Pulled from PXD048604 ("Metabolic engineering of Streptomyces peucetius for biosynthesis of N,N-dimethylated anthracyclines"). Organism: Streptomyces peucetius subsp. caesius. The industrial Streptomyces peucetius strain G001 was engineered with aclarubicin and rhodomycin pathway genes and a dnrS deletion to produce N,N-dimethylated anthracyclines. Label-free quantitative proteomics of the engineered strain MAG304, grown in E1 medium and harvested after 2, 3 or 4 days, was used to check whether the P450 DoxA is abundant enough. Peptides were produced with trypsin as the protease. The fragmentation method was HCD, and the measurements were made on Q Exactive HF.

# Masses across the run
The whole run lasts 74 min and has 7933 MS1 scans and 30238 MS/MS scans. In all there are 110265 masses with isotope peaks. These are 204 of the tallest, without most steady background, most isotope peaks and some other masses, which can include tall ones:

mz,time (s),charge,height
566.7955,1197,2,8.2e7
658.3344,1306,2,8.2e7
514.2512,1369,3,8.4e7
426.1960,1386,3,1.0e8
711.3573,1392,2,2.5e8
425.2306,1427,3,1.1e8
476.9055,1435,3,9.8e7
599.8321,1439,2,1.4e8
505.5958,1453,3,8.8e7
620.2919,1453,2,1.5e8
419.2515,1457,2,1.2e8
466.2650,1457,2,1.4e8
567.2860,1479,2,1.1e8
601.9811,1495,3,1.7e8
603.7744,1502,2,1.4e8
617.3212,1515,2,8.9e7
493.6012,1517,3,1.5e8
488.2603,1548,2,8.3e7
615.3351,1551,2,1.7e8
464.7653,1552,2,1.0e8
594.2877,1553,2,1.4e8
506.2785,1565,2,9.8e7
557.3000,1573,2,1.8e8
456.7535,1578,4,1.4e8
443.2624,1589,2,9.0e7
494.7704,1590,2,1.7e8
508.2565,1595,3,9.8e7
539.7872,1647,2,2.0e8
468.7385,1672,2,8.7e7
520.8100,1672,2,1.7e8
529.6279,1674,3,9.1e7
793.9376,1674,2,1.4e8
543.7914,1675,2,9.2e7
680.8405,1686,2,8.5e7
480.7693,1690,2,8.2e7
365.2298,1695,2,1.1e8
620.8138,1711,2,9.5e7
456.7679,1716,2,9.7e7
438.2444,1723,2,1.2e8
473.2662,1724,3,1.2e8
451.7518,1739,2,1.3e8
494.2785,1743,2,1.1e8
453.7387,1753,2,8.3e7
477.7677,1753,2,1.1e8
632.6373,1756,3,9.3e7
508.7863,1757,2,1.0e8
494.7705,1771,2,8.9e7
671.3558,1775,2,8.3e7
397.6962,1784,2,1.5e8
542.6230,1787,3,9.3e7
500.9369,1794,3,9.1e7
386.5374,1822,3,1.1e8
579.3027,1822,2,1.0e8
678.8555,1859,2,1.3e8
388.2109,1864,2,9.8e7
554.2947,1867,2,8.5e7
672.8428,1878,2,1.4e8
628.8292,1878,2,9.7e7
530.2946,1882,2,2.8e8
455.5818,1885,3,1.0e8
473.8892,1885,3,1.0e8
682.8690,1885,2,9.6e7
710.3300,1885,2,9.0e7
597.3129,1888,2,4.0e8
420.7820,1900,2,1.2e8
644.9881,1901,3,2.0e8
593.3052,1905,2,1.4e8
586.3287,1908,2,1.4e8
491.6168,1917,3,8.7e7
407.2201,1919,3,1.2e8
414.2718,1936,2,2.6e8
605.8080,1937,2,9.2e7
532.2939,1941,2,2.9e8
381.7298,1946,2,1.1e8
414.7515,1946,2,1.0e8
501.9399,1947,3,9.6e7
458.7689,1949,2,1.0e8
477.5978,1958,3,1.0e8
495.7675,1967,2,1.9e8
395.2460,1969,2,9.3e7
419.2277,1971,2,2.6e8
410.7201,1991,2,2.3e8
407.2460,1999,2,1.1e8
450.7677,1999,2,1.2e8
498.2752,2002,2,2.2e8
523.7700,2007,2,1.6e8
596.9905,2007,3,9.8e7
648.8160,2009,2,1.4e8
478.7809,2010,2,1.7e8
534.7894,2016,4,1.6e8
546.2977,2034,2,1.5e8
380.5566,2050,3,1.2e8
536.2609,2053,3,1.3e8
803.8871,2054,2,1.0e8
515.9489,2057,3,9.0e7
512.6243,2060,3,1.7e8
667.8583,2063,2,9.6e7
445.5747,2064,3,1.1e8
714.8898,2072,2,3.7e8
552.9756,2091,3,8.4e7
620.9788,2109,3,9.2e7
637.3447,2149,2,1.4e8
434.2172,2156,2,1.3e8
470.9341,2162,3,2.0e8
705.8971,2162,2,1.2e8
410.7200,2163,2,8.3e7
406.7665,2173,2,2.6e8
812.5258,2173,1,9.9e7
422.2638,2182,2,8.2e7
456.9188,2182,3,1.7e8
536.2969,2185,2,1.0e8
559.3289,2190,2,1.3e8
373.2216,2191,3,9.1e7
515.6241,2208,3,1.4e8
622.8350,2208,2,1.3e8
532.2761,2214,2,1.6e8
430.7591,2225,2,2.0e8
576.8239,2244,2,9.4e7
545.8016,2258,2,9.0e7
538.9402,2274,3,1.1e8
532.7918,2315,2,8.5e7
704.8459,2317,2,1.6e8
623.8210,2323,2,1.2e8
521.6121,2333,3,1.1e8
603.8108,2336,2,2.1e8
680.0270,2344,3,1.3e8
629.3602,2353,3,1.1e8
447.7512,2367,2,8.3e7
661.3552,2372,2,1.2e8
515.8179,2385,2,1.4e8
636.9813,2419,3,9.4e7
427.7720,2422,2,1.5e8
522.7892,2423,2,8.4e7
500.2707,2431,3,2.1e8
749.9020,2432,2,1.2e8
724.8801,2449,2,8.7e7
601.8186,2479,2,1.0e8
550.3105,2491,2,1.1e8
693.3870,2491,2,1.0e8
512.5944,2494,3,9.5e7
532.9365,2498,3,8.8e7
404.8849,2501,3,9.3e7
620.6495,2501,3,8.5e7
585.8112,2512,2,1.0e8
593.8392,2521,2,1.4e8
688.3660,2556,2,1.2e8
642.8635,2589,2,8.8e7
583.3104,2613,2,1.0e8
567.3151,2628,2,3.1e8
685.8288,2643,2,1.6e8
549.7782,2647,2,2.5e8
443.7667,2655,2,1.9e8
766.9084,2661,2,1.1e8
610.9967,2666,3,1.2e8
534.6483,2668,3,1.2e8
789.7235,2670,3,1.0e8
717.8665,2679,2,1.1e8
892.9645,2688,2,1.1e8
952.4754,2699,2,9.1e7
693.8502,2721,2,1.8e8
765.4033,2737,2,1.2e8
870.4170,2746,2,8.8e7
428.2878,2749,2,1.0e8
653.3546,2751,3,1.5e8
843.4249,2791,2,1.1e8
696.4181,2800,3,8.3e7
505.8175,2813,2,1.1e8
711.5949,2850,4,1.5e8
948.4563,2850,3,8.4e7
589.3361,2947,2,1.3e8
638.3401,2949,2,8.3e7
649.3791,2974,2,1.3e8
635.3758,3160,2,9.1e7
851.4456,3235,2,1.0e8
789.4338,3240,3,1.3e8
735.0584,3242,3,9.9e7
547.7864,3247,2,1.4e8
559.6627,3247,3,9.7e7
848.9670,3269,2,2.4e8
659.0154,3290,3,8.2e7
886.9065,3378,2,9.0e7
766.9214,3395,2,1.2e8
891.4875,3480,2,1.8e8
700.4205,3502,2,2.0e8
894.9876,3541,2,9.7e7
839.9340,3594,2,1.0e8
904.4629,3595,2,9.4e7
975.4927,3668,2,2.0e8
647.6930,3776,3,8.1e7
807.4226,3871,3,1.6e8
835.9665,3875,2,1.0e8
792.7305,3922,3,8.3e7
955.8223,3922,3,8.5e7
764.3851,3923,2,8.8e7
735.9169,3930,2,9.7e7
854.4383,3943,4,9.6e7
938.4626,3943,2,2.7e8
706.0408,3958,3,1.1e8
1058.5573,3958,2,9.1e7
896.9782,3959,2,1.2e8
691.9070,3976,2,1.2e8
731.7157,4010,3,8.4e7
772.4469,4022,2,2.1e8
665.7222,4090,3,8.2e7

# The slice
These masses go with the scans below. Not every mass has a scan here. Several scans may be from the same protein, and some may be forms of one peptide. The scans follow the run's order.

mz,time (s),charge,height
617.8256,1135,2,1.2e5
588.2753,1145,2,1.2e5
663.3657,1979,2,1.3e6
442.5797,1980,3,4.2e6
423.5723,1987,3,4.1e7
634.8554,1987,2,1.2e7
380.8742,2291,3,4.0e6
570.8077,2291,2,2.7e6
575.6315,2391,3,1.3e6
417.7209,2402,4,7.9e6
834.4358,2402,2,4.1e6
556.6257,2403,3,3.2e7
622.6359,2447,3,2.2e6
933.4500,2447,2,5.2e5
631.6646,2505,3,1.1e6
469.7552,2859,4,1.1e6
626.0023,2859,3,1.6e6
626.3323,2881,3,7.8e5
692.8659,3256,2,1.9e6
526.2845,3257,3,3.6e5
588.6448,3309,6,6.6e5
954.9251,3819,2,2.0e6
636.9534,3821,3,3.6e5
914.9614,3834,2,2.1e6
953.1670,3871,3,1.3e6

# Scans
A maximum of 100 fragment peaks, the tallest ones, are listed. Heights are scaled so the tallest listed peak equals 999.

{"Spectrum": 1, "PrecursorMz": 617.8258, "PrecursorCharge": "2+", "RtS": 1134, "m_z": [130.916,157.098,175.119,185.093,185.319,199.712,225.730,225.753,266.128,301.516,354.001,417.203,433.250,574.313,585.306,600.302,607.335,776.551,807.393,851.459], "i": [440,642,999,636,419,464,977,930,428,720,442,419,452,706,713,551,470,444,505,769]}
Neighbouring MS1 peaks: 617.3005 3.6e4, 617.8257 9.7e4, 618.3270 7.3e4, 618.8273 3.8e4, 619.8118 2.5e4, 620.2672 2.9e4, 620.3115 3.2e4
Explained peaks: nothing assigned
Best hit: none found

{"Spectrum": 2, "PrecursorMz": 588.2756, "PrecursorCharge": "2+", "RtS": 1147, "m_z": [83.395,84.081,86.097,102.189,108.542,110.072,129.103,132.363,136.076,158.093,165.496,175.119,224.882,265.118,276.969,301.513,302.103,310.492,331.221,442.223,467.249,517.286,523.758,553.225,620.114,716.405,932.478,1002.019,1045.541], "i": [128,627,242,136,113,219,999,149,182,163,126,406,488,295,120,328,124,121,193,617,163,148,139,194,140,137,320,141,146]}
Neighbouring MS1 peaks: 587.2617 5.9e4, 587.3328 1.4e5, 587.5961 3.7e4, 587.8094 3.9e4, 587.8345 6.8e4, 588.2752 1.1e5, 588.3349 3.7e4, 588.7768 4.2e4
Explained peaks: nothing assigned
Best hit: no peptide assigned

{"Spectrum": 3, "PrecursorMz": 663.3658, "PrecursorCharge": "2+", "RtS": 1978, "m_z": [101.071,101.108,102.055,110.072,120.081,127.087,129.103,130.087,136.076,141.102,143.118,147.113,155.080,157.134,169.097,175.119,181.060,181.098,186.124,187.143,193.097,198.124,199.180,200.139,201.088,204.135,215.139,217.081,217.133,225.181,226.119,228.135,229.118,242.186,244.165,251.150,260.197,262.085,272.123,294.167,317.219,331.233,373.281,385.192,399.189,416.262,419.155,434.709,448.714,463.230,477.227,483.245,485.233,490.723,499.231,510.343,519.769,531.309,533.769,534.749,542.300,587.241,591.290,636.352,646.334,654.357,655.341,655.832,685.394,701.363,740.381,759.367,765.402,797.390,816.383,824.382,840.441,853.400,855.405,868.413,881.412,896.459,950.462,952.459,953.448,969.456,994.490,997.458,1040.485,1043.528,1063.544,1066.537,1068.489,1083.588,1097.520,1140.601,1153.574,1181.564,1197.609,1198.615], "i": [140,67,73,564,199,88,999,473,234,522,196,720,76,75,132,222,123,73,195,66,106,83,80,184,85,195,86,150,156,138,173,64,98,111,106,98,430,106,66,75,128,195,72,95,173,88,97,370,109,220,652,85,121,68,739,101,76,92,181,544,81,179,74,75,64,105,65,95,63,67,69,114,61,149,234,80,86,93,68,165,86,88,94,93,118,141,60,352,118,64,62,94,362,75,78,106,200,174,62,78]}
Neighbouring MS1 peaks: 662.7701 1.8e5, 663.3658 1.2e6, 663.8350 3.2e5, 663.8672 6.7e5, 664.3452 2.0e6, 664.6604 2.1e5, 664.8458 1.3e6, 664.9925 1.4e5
Explained peaks: nothing assigned
Best hit: none found

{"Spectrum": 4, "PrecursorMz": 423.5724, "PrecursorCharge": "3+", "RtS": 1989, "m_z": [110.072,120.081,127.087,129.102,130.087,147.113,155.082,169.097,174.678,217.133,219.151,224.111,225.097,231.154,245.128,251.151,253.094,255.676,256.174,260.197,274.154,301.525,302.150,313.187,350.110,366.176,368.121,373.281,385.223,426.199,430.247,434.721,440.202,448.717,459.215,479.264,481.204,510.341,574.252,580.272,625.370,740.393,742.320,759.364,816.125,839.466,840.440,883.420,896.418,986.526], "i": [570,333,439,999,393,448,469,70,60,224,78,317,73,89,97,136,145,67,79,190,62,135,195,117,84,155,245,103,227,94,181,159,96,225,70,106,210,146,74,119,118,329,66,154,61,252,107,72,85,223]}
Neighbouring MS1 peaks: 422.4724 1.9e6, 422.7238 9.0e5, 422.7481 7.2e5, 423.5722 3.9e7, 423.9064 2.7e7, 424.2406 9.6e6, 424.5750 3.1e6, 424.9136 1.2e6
Explained peaks:
147.113,y1
260.197,y2
373.281,y3
510.341,y4
255.676,y4²⁺
625.370,y5
313.187,y5²⁺
740.393,y6
839.466,y7
986.526,y8
430.247,b4
759.364,b7
896.418,b8
448.717,b8²⁺
129.102,y1-H2O
130.087,y1-NH3
169.097,b2-NH3
440.202,b8-NH3²⁺
127.087,internal GP-CO
155.082,internal GP
217.133,internal PF-CO
225.097,internal DH-CO
245.128,internal PF
251.151,internal HL
253.094,internal DH
302.150,internal GPF
366.176,internal DHL
368.121,internal DDH
479.264,internal DHLI
481.204,internal DDHL
574.252,internal PFVDD
110.072,immonium H
120.081,immonium F
Best hit: KGPFVDDHLIK
ID confidence: 99%
From: Small ribosomal subunit protein uS19 (rpsS, A0ABY6IAB1)

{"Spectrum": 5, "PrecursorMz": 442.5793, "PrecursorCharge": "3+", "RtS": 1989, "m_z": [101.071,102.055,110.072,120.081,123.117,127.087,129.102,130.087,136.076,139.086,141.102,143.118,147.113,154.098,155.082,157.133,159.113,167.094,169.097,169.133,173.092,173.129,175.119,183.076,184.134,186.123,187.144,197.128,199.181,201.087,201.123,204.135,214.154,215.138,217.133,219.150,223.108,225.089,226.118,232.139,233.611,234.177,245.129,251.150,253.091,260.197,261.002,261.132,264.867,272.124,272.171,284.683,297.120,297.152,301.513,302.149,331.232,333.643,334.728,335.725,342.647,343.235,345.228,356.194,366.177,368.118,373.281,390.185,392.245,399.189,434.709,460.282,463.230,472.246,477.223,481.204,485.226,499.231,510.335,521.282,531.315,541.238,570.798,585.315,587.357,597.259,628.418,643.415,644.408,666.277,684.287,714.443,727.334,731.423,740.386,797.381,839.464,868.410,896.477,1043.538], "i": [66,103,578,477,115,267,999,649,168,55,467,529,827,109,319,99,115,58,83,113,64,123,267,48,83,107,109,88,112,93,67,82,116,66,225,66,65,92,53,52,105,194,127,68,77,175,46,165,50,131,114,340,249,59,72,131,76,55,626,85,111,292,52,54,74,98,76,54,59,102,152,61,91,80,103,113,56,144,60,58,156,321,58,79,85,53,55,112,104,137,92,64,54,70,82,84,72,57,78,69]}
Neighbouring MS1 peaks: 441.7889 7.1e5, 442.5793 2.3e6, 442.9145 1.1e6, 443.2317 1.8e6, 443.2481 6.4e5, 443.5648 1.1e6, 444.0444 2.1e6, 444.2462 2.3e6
Explained peaks:
147.113,y1
260.197,y2
373.281,y3
187.144,y3²⁺
510.335,y4
740.386,y6
839.464,y7
570.798,y10²⁺
186.123,b1
477.223,b8²⁺
129.102,y1-H2O
130.087,y1-NH3
226.118,b2-NH3
302.149,internal GPF
366.177,internal DHL
368.118,internal DDH
481.204,internal DDHL
110.072,immonium H
120.081,immonium F
Best hit: (cam)-KGPFVDDHLIK
ID confidence: 35%
Not ruled out: K(cam)GPFVDDHLIK - 35%; anything else - 30%
The peaks do not settle the modification site.
From: Small ribosomal subunit protein uS19 (rpsS, A0ABY6IAB1), if the peptide is right

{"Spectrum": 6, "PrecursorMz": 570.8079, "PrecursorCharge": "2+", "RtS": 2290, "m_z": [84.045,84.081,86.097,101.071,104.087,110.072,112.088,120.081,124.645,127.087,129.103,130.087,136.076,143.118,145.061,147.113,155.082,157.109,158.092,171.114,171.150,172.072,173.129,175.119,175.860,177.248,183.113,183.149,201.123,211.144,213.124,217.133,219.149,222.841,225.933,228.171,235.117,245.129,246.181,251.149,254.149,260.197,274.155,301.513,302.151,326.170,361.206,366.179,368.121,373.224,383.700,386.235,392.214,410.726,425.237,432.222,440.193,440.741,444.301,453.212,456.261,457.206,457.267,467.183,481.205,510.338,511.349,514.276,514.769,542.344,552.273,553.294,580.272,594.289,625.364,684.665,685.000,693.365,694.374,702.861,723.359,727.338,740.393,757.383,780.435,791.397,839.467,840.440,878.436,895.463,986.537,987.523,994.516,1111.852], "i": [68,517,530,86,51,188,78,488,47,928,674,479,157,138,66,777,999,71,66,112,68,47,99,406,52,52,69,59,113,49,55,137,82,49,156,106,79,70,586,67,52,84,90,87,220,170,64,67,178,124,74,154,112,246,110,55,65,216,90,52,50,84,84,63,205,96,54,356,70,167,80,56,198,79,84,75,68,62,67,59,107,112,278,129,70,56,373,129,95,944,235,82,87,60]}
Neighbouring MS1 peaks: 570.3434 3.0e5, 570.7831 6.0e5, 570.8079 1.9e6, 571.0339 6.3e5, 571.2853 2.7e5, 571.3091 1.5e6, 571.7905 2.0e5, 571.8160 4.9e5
Against scan 4, this peptide measures about 128.09 Da lighter. Recurring here: that scan's y1, y2, y4, y5, y6, y7 and y8. Shifted by that mass: that scan's b4 to 302.151 (b3 here).
Explained peaks:
147.113,y1
260.197,y2
510.338,y4
625.364,y5
740.393,y6
839.467,y7
986.537,y8
155.082,b2
302.151,b3
994.516,b9
129.103,y1-H2O
130.087,y1-NH3
723.359,y6-NH3
127.087,a2
274.155,a3
366.179,internal DHL
368.121,internal DDH
481.205,internal DDHL
84.081,immonium K-NH3
86.097,immonium L/I
110.072,immonium H
120.081,immonium F
Best hit: GPFVDDHLIK
ID confidence: 99%
From: Small ribosomal subunit protein uS19 (rpsS, A0ABY6IAB1)

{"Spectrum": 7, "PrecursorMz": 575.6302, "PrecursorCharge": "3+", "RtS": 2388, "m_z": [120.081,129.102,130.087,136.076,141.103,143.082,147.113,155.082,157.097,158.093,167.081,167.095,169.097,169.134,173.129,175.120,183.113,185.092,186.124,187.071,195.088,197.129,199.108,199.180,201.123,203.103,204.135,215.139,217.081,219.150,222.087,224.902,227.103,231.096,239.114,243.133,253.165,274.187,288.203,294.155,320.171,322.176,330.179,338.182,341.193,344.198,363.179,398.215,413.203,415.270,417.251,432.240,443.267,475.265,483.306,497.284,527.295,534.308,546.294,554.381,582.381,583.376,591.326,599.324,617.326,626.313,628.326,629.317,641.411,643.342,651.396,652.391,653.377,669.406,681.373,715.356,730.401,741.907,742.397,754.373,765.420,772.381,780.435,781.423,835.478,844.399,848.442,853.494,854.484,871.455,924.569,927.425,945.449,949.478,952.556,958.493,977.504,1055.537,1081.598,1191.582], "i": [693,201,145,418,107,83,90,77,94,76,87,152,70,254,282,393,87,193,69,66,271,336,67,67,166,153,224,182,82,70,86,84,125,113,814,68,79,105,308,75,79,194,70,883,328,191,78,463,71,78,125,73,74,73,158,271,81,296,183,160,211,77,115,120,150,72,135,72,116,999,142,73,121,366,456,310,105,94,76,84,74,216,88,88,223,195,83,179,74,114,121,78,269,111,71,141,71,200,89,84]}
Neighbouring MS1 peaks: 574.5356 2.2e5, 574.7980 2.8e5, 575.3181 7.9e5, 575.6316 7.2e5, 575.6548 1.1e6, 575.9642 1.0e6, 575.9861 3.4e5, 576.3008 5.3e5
Explained peaks:
147.113,y1
341.193,y2
398.215,y3
497.284,y4
628.326,y5
715.356,y6
844.399,y7
945.449,y8
1191.582,y10
239.114,b2
338.182,b3
534.308,b5
681.373,b6
780.435,b7
129.102,y1-H2O
130.087,y1-NH3
320.171,b3-H2O
432.240,b8-H2O²⁺
653.377,a6
344.198,internal PVF
443.267,internal VPVF
120.081,immonium F
Best hit: THVPVFVTESMVGH(cam)K
ID confidence: 70%
Not ruled out: anything else - 30%
From: Small ribosomal subunit protein uS19 (rpsS, A0ABY6IAB1), if the peptide is right

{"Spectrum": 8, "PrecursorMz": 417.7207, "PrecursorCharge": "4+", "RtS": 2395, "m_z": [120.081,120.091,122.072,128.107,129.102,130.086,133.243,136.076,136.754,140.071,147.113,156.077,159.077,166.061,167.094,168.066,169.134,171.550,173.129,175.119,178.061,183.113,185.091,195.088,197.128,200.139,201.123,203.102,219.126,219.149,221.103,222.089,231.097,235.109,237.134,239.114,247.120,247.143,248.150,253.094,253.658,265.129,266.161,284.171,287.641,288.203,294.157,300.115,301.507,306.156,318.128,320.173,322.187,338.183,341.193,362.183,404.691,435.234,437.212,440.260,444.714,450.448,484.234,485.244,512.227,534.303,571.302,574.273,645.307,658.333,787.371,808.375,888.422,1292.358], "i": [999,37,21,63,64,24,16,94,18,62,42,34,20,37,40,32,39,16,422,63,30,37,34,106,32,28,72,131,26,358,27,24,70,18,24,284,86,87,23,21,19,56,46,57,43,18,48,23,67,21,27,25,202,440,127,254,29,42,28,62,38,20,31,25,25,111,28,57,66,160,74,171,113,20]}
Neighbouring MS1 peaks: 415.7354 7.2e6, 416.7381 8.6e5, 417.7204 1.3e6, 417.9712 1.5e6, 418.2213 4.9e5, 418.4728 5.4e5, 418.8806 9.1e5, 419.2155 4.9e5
Explained peaks:
147.113,y1
284.171,y2
341.193,y3
440.260,y4
571.302,y5
658.333,y6
787.371,y7
888.422,y8
444.714,y8²⁺
239.114,b2
338.183,b3
435.234,b4
534.303,b5
129.102,y1-H2O
130.086,y1-NH3
266.161,y2-H2O
485.244,y9-H2O²⁺
221.103,b2-H2O
320.173,b3-H2O
167.094,internal GH-CO
169.134,internal VP-CO
173.129,internal VT-CO
183.113,internal VT-H2O
195.088,internal GH
197.128,internal VP
201.123,internal VT
203.102,internal TE-CO
219.149,internal VF-CO
231.097,internal TE
237.134,internal HV
247.143,internal VF
294.157,internal VGH
318.128,internal TES
120.081,immonium F
Best hit: THVPVFVTESMVGHK
ID confidence: 99%
From: Small ribosomal subunit protein uS19 (rpsS, A0ABY6IAB1)

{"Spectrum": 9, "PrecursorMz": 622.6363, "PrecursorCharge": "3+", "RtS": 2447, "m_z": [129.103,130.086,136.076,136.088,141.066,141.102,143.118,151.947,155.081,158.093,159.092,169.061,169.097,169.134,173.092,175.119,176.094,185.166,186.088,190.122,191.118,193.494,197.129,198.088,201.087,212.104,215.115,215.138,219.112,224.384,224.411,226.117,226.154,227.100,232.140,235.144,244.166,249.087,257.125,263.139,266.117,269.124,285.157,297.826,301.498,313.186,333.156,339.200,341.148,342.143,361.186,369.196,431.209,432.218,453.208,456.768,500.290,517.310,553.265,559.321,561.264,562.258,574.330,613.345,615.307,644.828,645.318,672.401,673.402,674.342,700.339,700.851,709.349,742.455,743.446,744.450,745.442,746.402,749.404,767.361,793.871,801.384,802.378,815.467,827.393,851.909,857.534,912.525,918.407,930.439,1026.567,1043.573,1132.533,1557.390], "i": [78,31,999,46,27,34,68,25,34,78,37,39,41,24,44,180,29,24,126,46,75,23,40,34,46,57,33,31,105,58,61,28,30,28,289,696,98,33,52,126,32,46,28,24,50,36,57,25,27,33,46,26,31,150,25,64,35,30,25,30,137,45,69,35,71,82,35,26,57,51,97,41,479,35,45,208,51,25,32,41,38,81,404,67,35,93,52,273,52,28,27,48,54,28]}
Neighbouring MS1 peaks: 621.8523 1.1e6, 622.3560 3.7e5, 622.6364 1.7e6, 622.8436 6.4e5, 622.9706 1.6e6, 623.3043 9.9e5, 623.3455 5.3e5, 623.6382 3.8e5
Explained peaks:
175.119,y1
232.140,y2
361.186,y3
432.218,y4
561.264,y5
674.342,y6
918.407,y8
1132.533,y10
644.828,y11²⁺
709.349,y12²⁺
802.378,y14²⁺
851.909,y15²⁺
263.139,b2
158.093,y1-NH3
215.115,y2-NH3
700.339,y12-H2O²⁺
793.871,y14-NH3²⁺
235.144,a2
173.092,internal EA-CO
197.129,internal TL-H2O
201.087,internal EA
215.138,internal TL
136.076,immonium Y
Best hit: YVADERTLDELEAEGR
ID confidence: 99%

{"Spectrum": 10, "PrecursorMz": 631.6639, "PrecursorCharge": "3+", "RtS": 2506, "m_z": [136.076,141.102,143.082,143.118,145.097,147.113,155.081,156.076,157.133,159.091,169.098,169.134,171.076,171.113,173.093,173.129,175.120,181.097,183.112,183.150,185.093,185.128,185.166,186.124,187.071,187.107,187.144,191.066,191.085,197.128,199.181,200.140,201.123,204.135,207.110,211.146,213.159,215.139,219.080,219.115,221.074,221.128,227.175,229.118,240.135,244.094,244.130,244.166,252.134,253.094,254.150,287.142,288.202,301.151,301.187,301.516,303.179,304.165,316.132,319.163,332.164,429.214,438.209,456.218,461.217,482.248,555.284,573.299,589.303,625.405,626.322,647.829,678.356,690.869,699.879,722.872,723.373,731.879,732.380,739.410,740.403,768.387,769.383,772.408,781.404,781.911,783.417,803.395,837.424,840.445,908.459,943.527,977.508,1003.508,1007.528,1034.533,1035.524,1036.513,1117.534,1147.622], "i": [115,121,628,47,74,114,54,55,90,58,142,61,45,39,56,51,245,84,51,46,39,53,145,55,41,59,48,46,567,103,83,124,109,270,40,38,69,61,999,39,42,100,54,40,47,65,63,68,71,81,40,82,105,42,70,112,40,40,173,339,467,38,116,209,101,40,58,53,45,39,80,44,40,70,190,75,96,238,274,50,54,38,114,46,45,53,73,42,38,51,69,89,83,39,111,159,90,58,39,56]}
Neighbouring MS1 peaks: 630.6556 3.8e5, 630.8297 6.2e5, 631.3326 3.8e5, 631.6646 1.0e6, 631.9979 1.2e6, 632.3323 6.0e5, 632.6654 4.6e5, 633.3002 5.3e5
Explained peaks:
147.113,y1
204.135,y2
319.163,y3
456.218,y4
555.284,y5
626.322,y6
739.410,y7
840.445,y8
977.508,y9
1034.533,y10
1147.622,y11
647.829,y12²⁺
731.879,y14²⁺
781.404,y15²⁺
219.080,b2
332.164,b3
186.124,y2-H2O
187.107,y2-NH3
301.151,y3-H2O
438.209,y4-H2O
699.879,y14-CH4SO²⁺
722.872,y14-H2O²⁺
723.373,y14-NH3²⁺
772.408,y15-H2O²⁺
1035.524,b10-H2O
191.085,a2
304.165,a3
141.102,internal PA-CO
143.118,internal LG-CO
157.133,internal IA-CO
169.098,internal PA
169.134,internal VP-CO
171.113,internal LG
185.128,internal IA
185.166,internal IV-CO
187.144,internal TI-CO
197.128,internal VP
213.159,internal IV
215.139,internal TI
253.094,internal HN(deam)
316.132,internal PAM(ox)
429.214,internal PAM(ox)L
732.380,y14²⁺ 13C
781.911,y15²⁺ 13C
Best hit: SMIVPAM(ox)LGHTIAVHN(deam)GK
ID confidence: 99%
From: Small ribosomal subunit protein uS19 (rpsS, A0ABY6IAB1)

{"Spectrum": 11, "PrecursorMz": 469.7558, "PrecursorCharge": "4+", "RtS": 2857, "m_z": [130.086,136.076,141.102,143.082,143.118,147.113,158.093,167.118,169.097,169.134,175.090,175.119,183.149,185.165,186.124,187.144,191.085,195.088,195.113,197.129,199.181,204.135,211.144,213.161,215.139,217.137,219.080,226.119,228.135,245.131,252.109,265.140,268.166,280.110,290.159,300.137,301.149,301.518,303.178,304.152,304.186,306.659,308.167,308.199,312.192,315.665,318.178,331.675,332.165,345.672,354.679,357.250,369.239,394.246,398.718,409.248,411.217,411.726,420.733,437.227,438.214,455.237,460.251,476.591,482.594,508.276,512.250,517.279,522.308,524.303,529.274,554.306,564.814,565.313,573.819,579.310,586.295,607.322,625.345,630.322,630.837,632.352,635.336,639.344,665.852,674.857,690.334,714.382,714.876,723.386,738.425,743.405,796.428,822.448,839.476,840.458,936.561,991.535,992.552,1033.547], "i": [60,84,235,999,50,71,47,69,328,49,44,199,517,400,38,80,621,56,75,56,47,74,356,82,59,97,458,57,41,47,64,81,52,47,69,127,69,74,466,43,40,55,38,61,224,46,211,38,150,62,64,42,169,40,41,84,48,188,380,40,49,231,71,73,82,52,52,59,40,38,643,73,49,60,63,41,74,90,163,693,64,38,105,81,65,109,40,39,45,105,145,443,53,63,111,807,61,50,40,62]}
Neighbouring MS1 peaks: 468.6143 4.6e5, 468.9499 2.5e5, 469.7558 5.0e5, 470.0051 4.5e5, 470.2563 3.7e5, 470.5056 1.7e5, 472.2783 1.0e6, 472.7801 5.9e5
Relative to scan 10, the neutral mass is about 16.98 Da lighter. Shared peaks include scan 10's b2, b3, y1 and y2. Shifted by that mass, divided by the ion's charge: scan 10's y12²⁺ to 639.344, y14²⁺ to 723.386.
Explained peaks:
147.113,y1
204.135,y2
318.178,y3
455.237,y4
554.306,y5
625.345,y6
738.425,y7
839.476,y8
1033.547,y10
517.279,y10²⁺
573.819,y11²⁺
639.344,y12²⁺
674.857,y13²⁺
723.386,y14²⁺
482.594,y14³⁺
219.080,b2
332.165,b3
130.086,y1-NH3
186.124,y2-H2O
301.149,y3-NH3
437.227,y4-H2O
438.214,y4-NH3
822.448,y8-NH3
411.726,y8-NH3²⁺
508.276,y10-H2O²⁺
564.814,y11-H2O²⁺
565.313,y11-NH3²⁺
630.837,y12-NH3²⁺
665.852,y13-H2O²⁺
714.382,y14-H2O²⁺
714.876,y14-NH3²⁺
191.085,a2
268.166,internal VPA
300.137,internal PAM
Best hit: SMIVPAMLGHTIAVHNGK
ID confidence: 99%
From: Small ribosomal subunit protein uS19 (rpsS, A0ABY6IAB1)

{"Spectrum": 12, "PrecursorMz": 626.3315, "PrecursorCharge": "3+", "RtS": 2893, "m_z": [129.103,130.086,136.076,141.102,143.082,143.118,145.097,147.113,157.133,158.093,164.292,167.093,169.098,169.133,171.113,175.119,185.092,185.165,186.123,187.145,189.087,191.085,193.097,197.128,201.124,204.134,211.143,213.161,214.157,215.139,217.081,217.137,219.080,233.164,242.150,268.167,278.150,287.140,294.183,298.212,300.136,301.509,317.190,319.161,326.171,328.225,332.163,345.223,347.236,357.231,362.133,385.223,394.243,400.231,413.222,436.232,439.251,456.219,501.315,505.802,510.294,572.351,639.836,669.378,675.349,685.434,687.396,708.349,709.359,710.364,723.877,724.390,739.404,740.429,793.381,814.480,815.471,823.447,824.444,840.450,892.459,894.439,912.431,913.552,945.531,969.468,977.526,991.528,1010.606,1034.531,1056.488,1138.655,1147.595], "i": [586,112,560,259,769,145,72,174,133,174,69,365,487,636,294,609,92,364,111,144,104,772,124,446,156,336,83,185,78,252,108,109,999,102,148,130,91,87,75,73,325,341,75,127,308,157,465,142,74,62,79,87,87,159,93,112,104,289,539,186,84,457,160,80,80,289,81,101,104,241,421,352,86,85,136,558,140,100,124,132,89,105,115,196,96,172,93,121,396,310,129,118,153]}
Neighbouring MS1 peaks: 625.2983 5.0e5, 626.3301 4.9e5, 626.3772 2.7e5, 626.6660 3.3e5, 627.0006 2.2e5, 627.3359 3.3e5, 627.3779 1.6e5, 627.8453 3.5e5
Relative to scan 11, the neutral mass is about 0.98 Da heavier. Shared peaks include scan 11's b2, b3, y1 and y2. Moved by the same mass: scan 11's y3 to 319.161, y4 to 456.219, y7 to 739.404, y8 to 840.450, y10 to 1034.531.
Explained peaks:
147.113,y1
204.134,y2
319.161,y3
456.219,y4
278.150,y5²⁺
739.404,y7
840.450,y8
977.526,y9
1034.531,y10
639.836,y12²⁺
675.349,y13²⁺
723.877,y14²⁺
219.080,b2
332.163,b3
129.103,y1-H2O
130.086,y1-NH3
186.123,y2-H2O
413.222,b4-H2O
191.085,a2
268.167,internal VPA
300.136,internal PAM
Best hit: SMIVPAMLGHTIAVHN(deam)GK
ID confidence: 99%
From: Small ribosomal subunit protein uS19 (rpsS, A0ABY6IAB1)

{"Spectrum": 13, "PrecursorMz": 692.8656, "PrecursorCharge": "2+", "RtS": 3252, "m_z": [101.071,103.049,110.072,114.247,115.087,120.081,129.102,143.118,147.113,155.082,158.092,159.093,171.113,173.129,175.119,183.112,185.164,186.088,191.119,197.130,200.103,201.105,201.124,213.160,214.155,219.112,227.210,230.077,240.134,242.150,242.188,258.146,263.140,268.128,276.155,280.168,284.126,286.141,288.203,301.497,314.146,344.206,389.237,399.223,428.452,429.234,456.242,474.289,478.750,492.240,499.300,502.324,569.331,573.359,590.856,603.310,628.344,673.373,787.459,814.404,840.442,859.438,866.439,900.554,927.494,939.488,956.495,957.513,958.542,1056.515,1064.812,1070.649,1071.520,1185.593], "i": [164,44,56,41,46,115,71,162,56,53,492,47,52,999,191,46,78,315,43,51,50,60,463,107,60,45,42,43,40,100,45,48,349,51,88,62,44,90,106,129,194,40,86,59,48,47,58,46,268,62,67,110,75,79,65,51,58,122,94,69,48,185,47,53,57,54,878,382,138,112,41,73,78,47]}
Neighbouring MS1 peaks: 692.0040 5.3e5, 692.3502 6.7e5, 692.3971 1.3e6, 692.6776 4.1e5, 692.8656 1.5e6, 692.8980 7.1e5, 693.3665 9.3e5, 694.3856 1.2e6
Explained peaks:
175.119,y1
288.203,y2
673.373,y5
859.438,y7
956.495,y8
478.750,y8²⁺
1071.520,y9
201.124,b2
429.234,b4
158.092,y1-NH3
183.112,b2-H2O
173.129,a2
155.082,internal PG
200.103,internal AQ
284.126,internal PGE
101.071,immonium Q
159.093,immonium W
Best hit: SILDPGEAQWLR
ID confidence: 99%
Likely also present: IVMLLADEPNIR [z=2] - b2 213.160, y4 499.300, y5 628.344, y7 814.404, y8 927.494

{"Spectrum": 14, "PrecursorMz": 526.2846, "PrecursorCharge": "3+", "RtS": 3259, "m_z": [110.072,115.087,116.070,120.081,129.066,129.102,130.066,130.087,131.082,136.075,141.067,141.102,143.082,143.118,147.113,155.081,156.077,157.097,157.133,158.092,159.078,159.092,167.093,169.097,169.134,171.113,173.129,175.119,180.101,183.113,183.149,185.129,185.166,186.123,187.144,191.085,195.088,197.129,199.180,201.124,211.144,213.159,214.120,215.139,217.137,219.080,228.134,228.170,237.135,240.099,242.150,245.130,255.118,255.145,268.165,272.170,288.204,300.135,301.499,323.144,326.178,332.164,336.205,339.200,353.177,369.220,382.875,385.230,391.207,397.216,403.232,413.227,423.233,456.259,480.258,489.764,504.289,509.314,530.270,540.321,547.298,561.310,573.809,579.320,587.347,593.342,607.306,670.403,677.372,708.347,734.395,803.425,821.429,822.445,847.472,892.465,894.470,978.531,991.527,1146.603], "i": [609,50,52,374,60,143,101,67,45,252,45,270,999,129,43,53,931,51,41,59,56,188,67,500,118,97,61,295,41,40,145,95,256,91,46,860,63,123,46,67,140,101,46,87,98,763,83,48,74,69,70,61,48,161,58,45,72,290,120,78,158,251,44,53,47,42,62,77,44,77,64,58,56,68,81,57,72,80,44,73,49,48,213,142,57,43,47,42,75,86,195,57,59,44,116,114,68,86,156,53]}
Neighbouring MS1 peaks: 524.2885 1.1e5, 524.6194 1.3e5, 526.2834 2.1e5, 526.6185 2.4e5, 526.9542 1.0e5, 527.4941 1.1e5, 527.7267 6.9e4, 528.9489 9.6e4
Against scan 11, this peptide measures about 299.16 Da lighter. The peaks in common include that scan's b2 and b3. Moved by the same mass, divided by the ion's charge: that scan's y4 to 156.077 (y1 here), y5 to 255.145 (y2 here), y6 to 326.178 (y3 here), y10 to 734.395 (y7 here), y12²⁺ to 489.764 (y9²⁺ here).
Explained peaks:
156.077,y1
255.145,y2
326.178,y3
677.372,y6
734.395,y7
847.472,y8
489.764,y9²⁺
1146.603,y11
573.809,y11²⁺
219.080,b2
332.164,b3
237.135,y2-H2O
413.227,b4-H2O
191.085,a2
268.165,internal VPA
300.135,internal PAM
423.233,internal HTIA
607.306,internal PAMLGH
110.072,immonium H
Best hit: SMIVPAMLGHTIAVH
ID confidence: 99%
From: Small ribosomal subunit protein uS19 (rpsS, A0ABY6IAB1)

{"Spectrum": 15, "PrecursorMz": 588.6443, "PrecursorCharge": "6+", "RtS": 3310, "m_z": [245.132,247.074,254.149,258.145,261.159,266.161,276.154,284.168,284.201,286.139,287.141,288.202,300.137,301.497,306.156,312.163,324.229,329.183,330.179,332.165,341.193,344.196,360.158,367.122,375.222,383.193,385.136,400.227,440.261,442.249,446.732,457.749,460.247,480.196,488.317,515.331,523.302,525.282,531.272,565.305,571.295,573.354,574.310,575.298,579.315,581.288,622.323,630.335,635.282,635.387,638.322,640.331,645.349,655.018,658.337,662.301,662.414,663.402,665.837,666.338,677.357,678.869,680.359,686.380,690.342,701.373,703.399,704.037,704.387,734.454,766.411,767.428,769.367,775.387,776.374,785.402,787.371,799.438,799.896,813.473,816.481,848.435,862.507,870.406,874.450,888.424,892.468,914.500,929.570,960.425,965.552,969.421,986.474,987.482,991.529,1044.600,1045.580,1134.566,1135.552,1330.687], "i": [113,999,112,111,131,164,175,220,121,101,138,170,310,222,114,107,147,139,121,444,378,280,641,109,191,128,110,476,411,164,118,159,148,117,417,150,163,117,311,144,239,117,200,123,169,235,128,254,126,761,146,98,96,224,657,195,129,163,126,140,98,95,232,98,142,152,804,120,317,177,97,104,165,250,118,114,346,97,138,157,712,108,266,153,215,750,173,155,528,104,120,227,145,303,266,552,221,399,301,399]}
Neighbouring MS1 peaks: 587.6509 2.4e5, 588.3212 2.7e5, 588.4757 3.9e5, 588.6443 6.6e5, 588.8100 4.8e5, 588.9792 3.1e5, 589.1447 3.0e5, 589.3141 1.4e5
Explained peaks:
284.168,y2
341.193,y3
440.261,y4
571.295,y5
658.337,y6
787.371,y7
888.424,y8
987.482,y9
1134.566,y10
1330.687,y12
665.837,y12²⁺
332.165,b3
266.161,y2-H2O
640.331,y6-H2O
769.367,y7-H2O
870.406,y8-H2O
775.387,y14-NH3²⁺
300.137,internal PAM
344.196,internal PVF
666.338,y12²⁺ 13C
Best hit: SMIVPAMLGHTIAVHN(deam)GKTHVPVFVTESMVGHK picked at isotope +1
ID confidence: 90%
From: Small ribosomal subunit protein uS19 (rpsS, A0ABY6IAB1)

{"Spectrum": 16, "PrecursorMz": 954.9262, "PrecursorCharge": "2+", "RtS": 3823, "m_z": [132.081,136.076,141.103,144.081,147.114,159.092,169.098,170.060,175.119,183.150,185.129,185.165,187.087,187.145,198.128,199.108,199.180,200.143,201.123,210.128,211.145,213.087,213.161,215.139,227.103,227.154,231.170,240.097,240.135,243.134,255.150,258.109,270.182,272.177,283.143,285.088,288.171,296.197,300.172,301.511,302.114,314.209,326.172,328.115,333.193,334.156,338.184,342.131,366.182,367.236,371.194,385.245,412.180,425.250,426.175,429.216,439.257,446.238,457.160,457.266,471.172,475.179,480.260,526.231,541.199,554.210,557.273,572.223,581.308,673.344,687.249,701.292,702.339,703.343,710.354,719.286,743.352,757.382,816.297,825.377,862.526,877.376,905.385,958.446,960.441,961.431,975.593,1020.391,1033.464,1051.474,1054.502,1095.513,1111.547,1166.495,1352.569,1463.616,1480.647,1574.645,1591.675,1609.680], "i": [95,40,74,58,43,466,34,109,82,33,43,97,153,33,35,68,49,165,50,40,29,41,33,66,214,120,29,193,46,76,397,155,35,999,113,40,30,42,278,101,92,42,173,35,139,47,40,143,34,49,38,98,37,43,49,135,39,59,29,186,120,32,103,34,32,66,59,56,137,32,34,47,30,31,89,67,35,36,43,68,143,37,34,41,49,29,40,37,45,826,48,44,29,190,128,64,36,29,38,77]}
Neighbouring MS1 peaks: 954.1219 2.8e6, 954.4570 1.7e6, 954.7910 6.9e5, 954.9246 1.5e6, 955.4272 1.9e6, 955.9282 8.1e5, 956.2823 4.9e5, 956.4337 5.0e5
Explained peaks:
147.114,y1
333.193,y2
480.260,y3
581.308,y4
710.354,y5
825.377,y6
1051.474,y8
1166.495,y9
1352.569,y10
1480.647,y11
1609.680,y12
300.172,b2
429.216,b3
557.273,b4
743.352,b5
1033.464,y8-H2O
1463.616,y11-NH3
1591.675,y12-H2O
272.177,a2
199.108,internal PE-CO
213.087,internal DP
215.139,internal IE-CO
227.103,internal PE
240.097,internal EQ-H2O
243.134,internal IE
258.109,internal EQ
302.114,internal WD
334.156,internal FW
342.131,internal DPE
371.194,internal IEQ
457.160,internal DPED
471.172,internal PEDE
572.223,internal PEDET
719.286,internal PEDETF
159.092,immonium W
Best hit: WIEQWDPEDETFWK
ID confidence: 99%

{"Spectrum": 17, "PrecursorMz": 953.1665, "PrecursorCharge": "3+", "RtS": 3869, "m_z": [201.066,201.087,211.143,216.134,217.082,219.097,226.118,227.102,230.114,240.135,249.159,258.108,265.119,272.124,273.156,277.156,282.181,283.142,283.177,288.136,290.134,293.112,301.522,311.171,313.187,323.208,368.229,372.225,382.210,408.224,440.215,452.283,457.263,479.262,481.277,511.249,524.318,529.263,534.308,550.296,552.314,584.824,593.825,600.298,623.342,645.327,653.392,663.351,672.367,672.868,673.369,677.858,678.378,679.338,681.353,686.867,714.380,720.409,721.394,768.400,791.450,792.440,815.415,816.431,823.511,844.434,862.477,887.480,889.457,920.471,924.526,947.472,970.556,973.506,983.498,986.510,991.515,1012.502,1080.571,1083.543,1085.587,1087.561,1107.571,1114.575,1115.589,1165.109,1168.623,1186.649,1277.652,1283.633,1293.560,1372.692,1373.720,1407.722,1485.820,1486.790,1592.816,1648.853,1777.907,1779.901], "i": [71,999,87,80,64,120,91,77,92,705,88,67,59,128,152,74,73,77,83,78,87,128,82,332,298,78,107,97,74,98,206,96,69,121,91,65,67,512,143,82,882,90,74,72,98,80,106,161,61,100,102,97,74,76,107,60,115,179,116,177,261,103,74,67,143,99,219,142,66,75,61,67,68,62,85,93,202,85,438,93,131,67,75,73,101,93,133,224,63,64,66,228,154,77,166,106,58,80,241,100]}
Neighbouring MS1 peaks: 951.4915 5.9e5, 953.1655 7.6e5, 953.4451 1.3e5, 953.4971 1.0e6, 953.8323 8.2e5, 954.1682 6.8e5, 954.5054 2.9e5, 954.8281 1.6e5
Explained peaks:
219.097,y2
290.134,y3
529.263,y6
600.298,y7
768.400,y9
983.498,y11
1080.571,y12
1372.692,y14
372.225,b4
653.392,b7
823.511,b9
970.556,b10
1085.587,b11
1186.649,b12
593.825,b12²⁺
686.867,b13²⁺
1485.820,b14
1648.853,b15
1777.907,b16
889.457,b16²⁺
1165.109,b22²⁺
201.087,y2-H2O
272.124,y3-H2O
511.249,y6-H2O
226.118,b3-H2O
534.308,b11-H2O²⁺
1168.623,b12-H2O
584.824,b12-H2O²⁺
677.858,b13-H2O²⁺
816.431,b15-NH3²⁺
216.134,a3
947.472,precursor-NH3³⁺
240.135,internal PAA
273.156,internal SGK
282.181,internal PLA
283.177,internal GKP
311.171,internal AAPA
313.187,internal PSK
368.229,internal KPAA
408.224,internal PAAPA
440.215,internal PAAAE
452.283,internal PLAGL
479.262,internal PAAPAA
481.277,internal PSKPA
552.314,internal PSKPAA
Best hit: VSGKPLAGLFDTWLYEPSKPAAPAAAEA
ID confidence: 99%

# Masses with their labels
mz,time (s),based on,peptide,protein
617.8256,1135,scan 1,unassigned,-
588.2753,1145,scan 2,unassigned,-
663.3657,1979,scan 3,unassigned,-
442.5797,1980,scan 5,(cam)-KGPFVDDHLIK (only a guess),"rpsS, if the peptide is right"
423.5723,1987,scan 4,KGPFVDDHLIK,rpsS
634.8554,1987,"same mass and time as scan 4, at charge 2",KGPFVDDHLIK,rpsS
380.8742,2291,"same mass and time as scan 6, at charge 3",GPFVDDHLIK,rpsS
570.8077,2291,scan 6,GPFVDDHLIK,rpsS
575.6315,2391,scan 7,THVPVFVTESMVGH(cam)K (uncertain),"rpsS, if the peptide is right"
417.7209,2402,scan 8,THVPVFVTESMVGHK,rpsS
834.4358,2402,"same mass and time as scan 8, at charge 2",THVPVFVTESMVGHK,rpsS
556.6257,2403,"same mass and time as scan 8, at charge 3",THVPVFVTESMVGHK,rpsS
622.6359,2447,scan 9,YVADERTLDELEAEGR,-
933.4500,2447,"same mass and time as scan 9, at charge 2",YVADERTLDELEAEGR,-
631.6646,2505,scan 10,SMIVPAM(ox)LGHTIAVHN(deam)GK,rpsS
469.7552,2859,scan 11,SMIVPAMLGHTIAVHNGK,rpsS
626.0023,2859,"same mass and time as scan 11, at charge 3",SMIVPAMLGHTIAVHNGK,rpsS
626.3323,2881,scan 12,SMIVPAMLGHTIAVHN(deam)GK,rpsS
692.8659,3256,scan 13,SILDPGEAQWLR,-
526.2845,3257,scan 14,SMIVPAMLGHTIAVH,rpsS
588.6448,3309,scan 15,SMIVPAMLGHTIAVHN(deam)GKTHVPVFVTESMVGHK picked at isotope +1,rpsS
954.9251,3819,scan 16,WIEQWDPEDETFWK,-
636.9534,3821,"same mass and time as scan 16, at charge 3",WIEQWDPEDETFWK,-
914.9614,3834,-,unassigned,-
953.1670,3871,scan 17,VSGKPLAGLFDTWLYEPSKPAAPAAAEA,-

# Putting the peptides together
- Scans 4, 6, 8, 10, 11, 12, 14 and 15: 6 peptides of Small ribosomal subunit protein uS19 (rpsS, A0ABY6IAB1). These scans cover residues 7-17 and 38-70 of its 93 residues. Scans 5 and 7 may belong here too.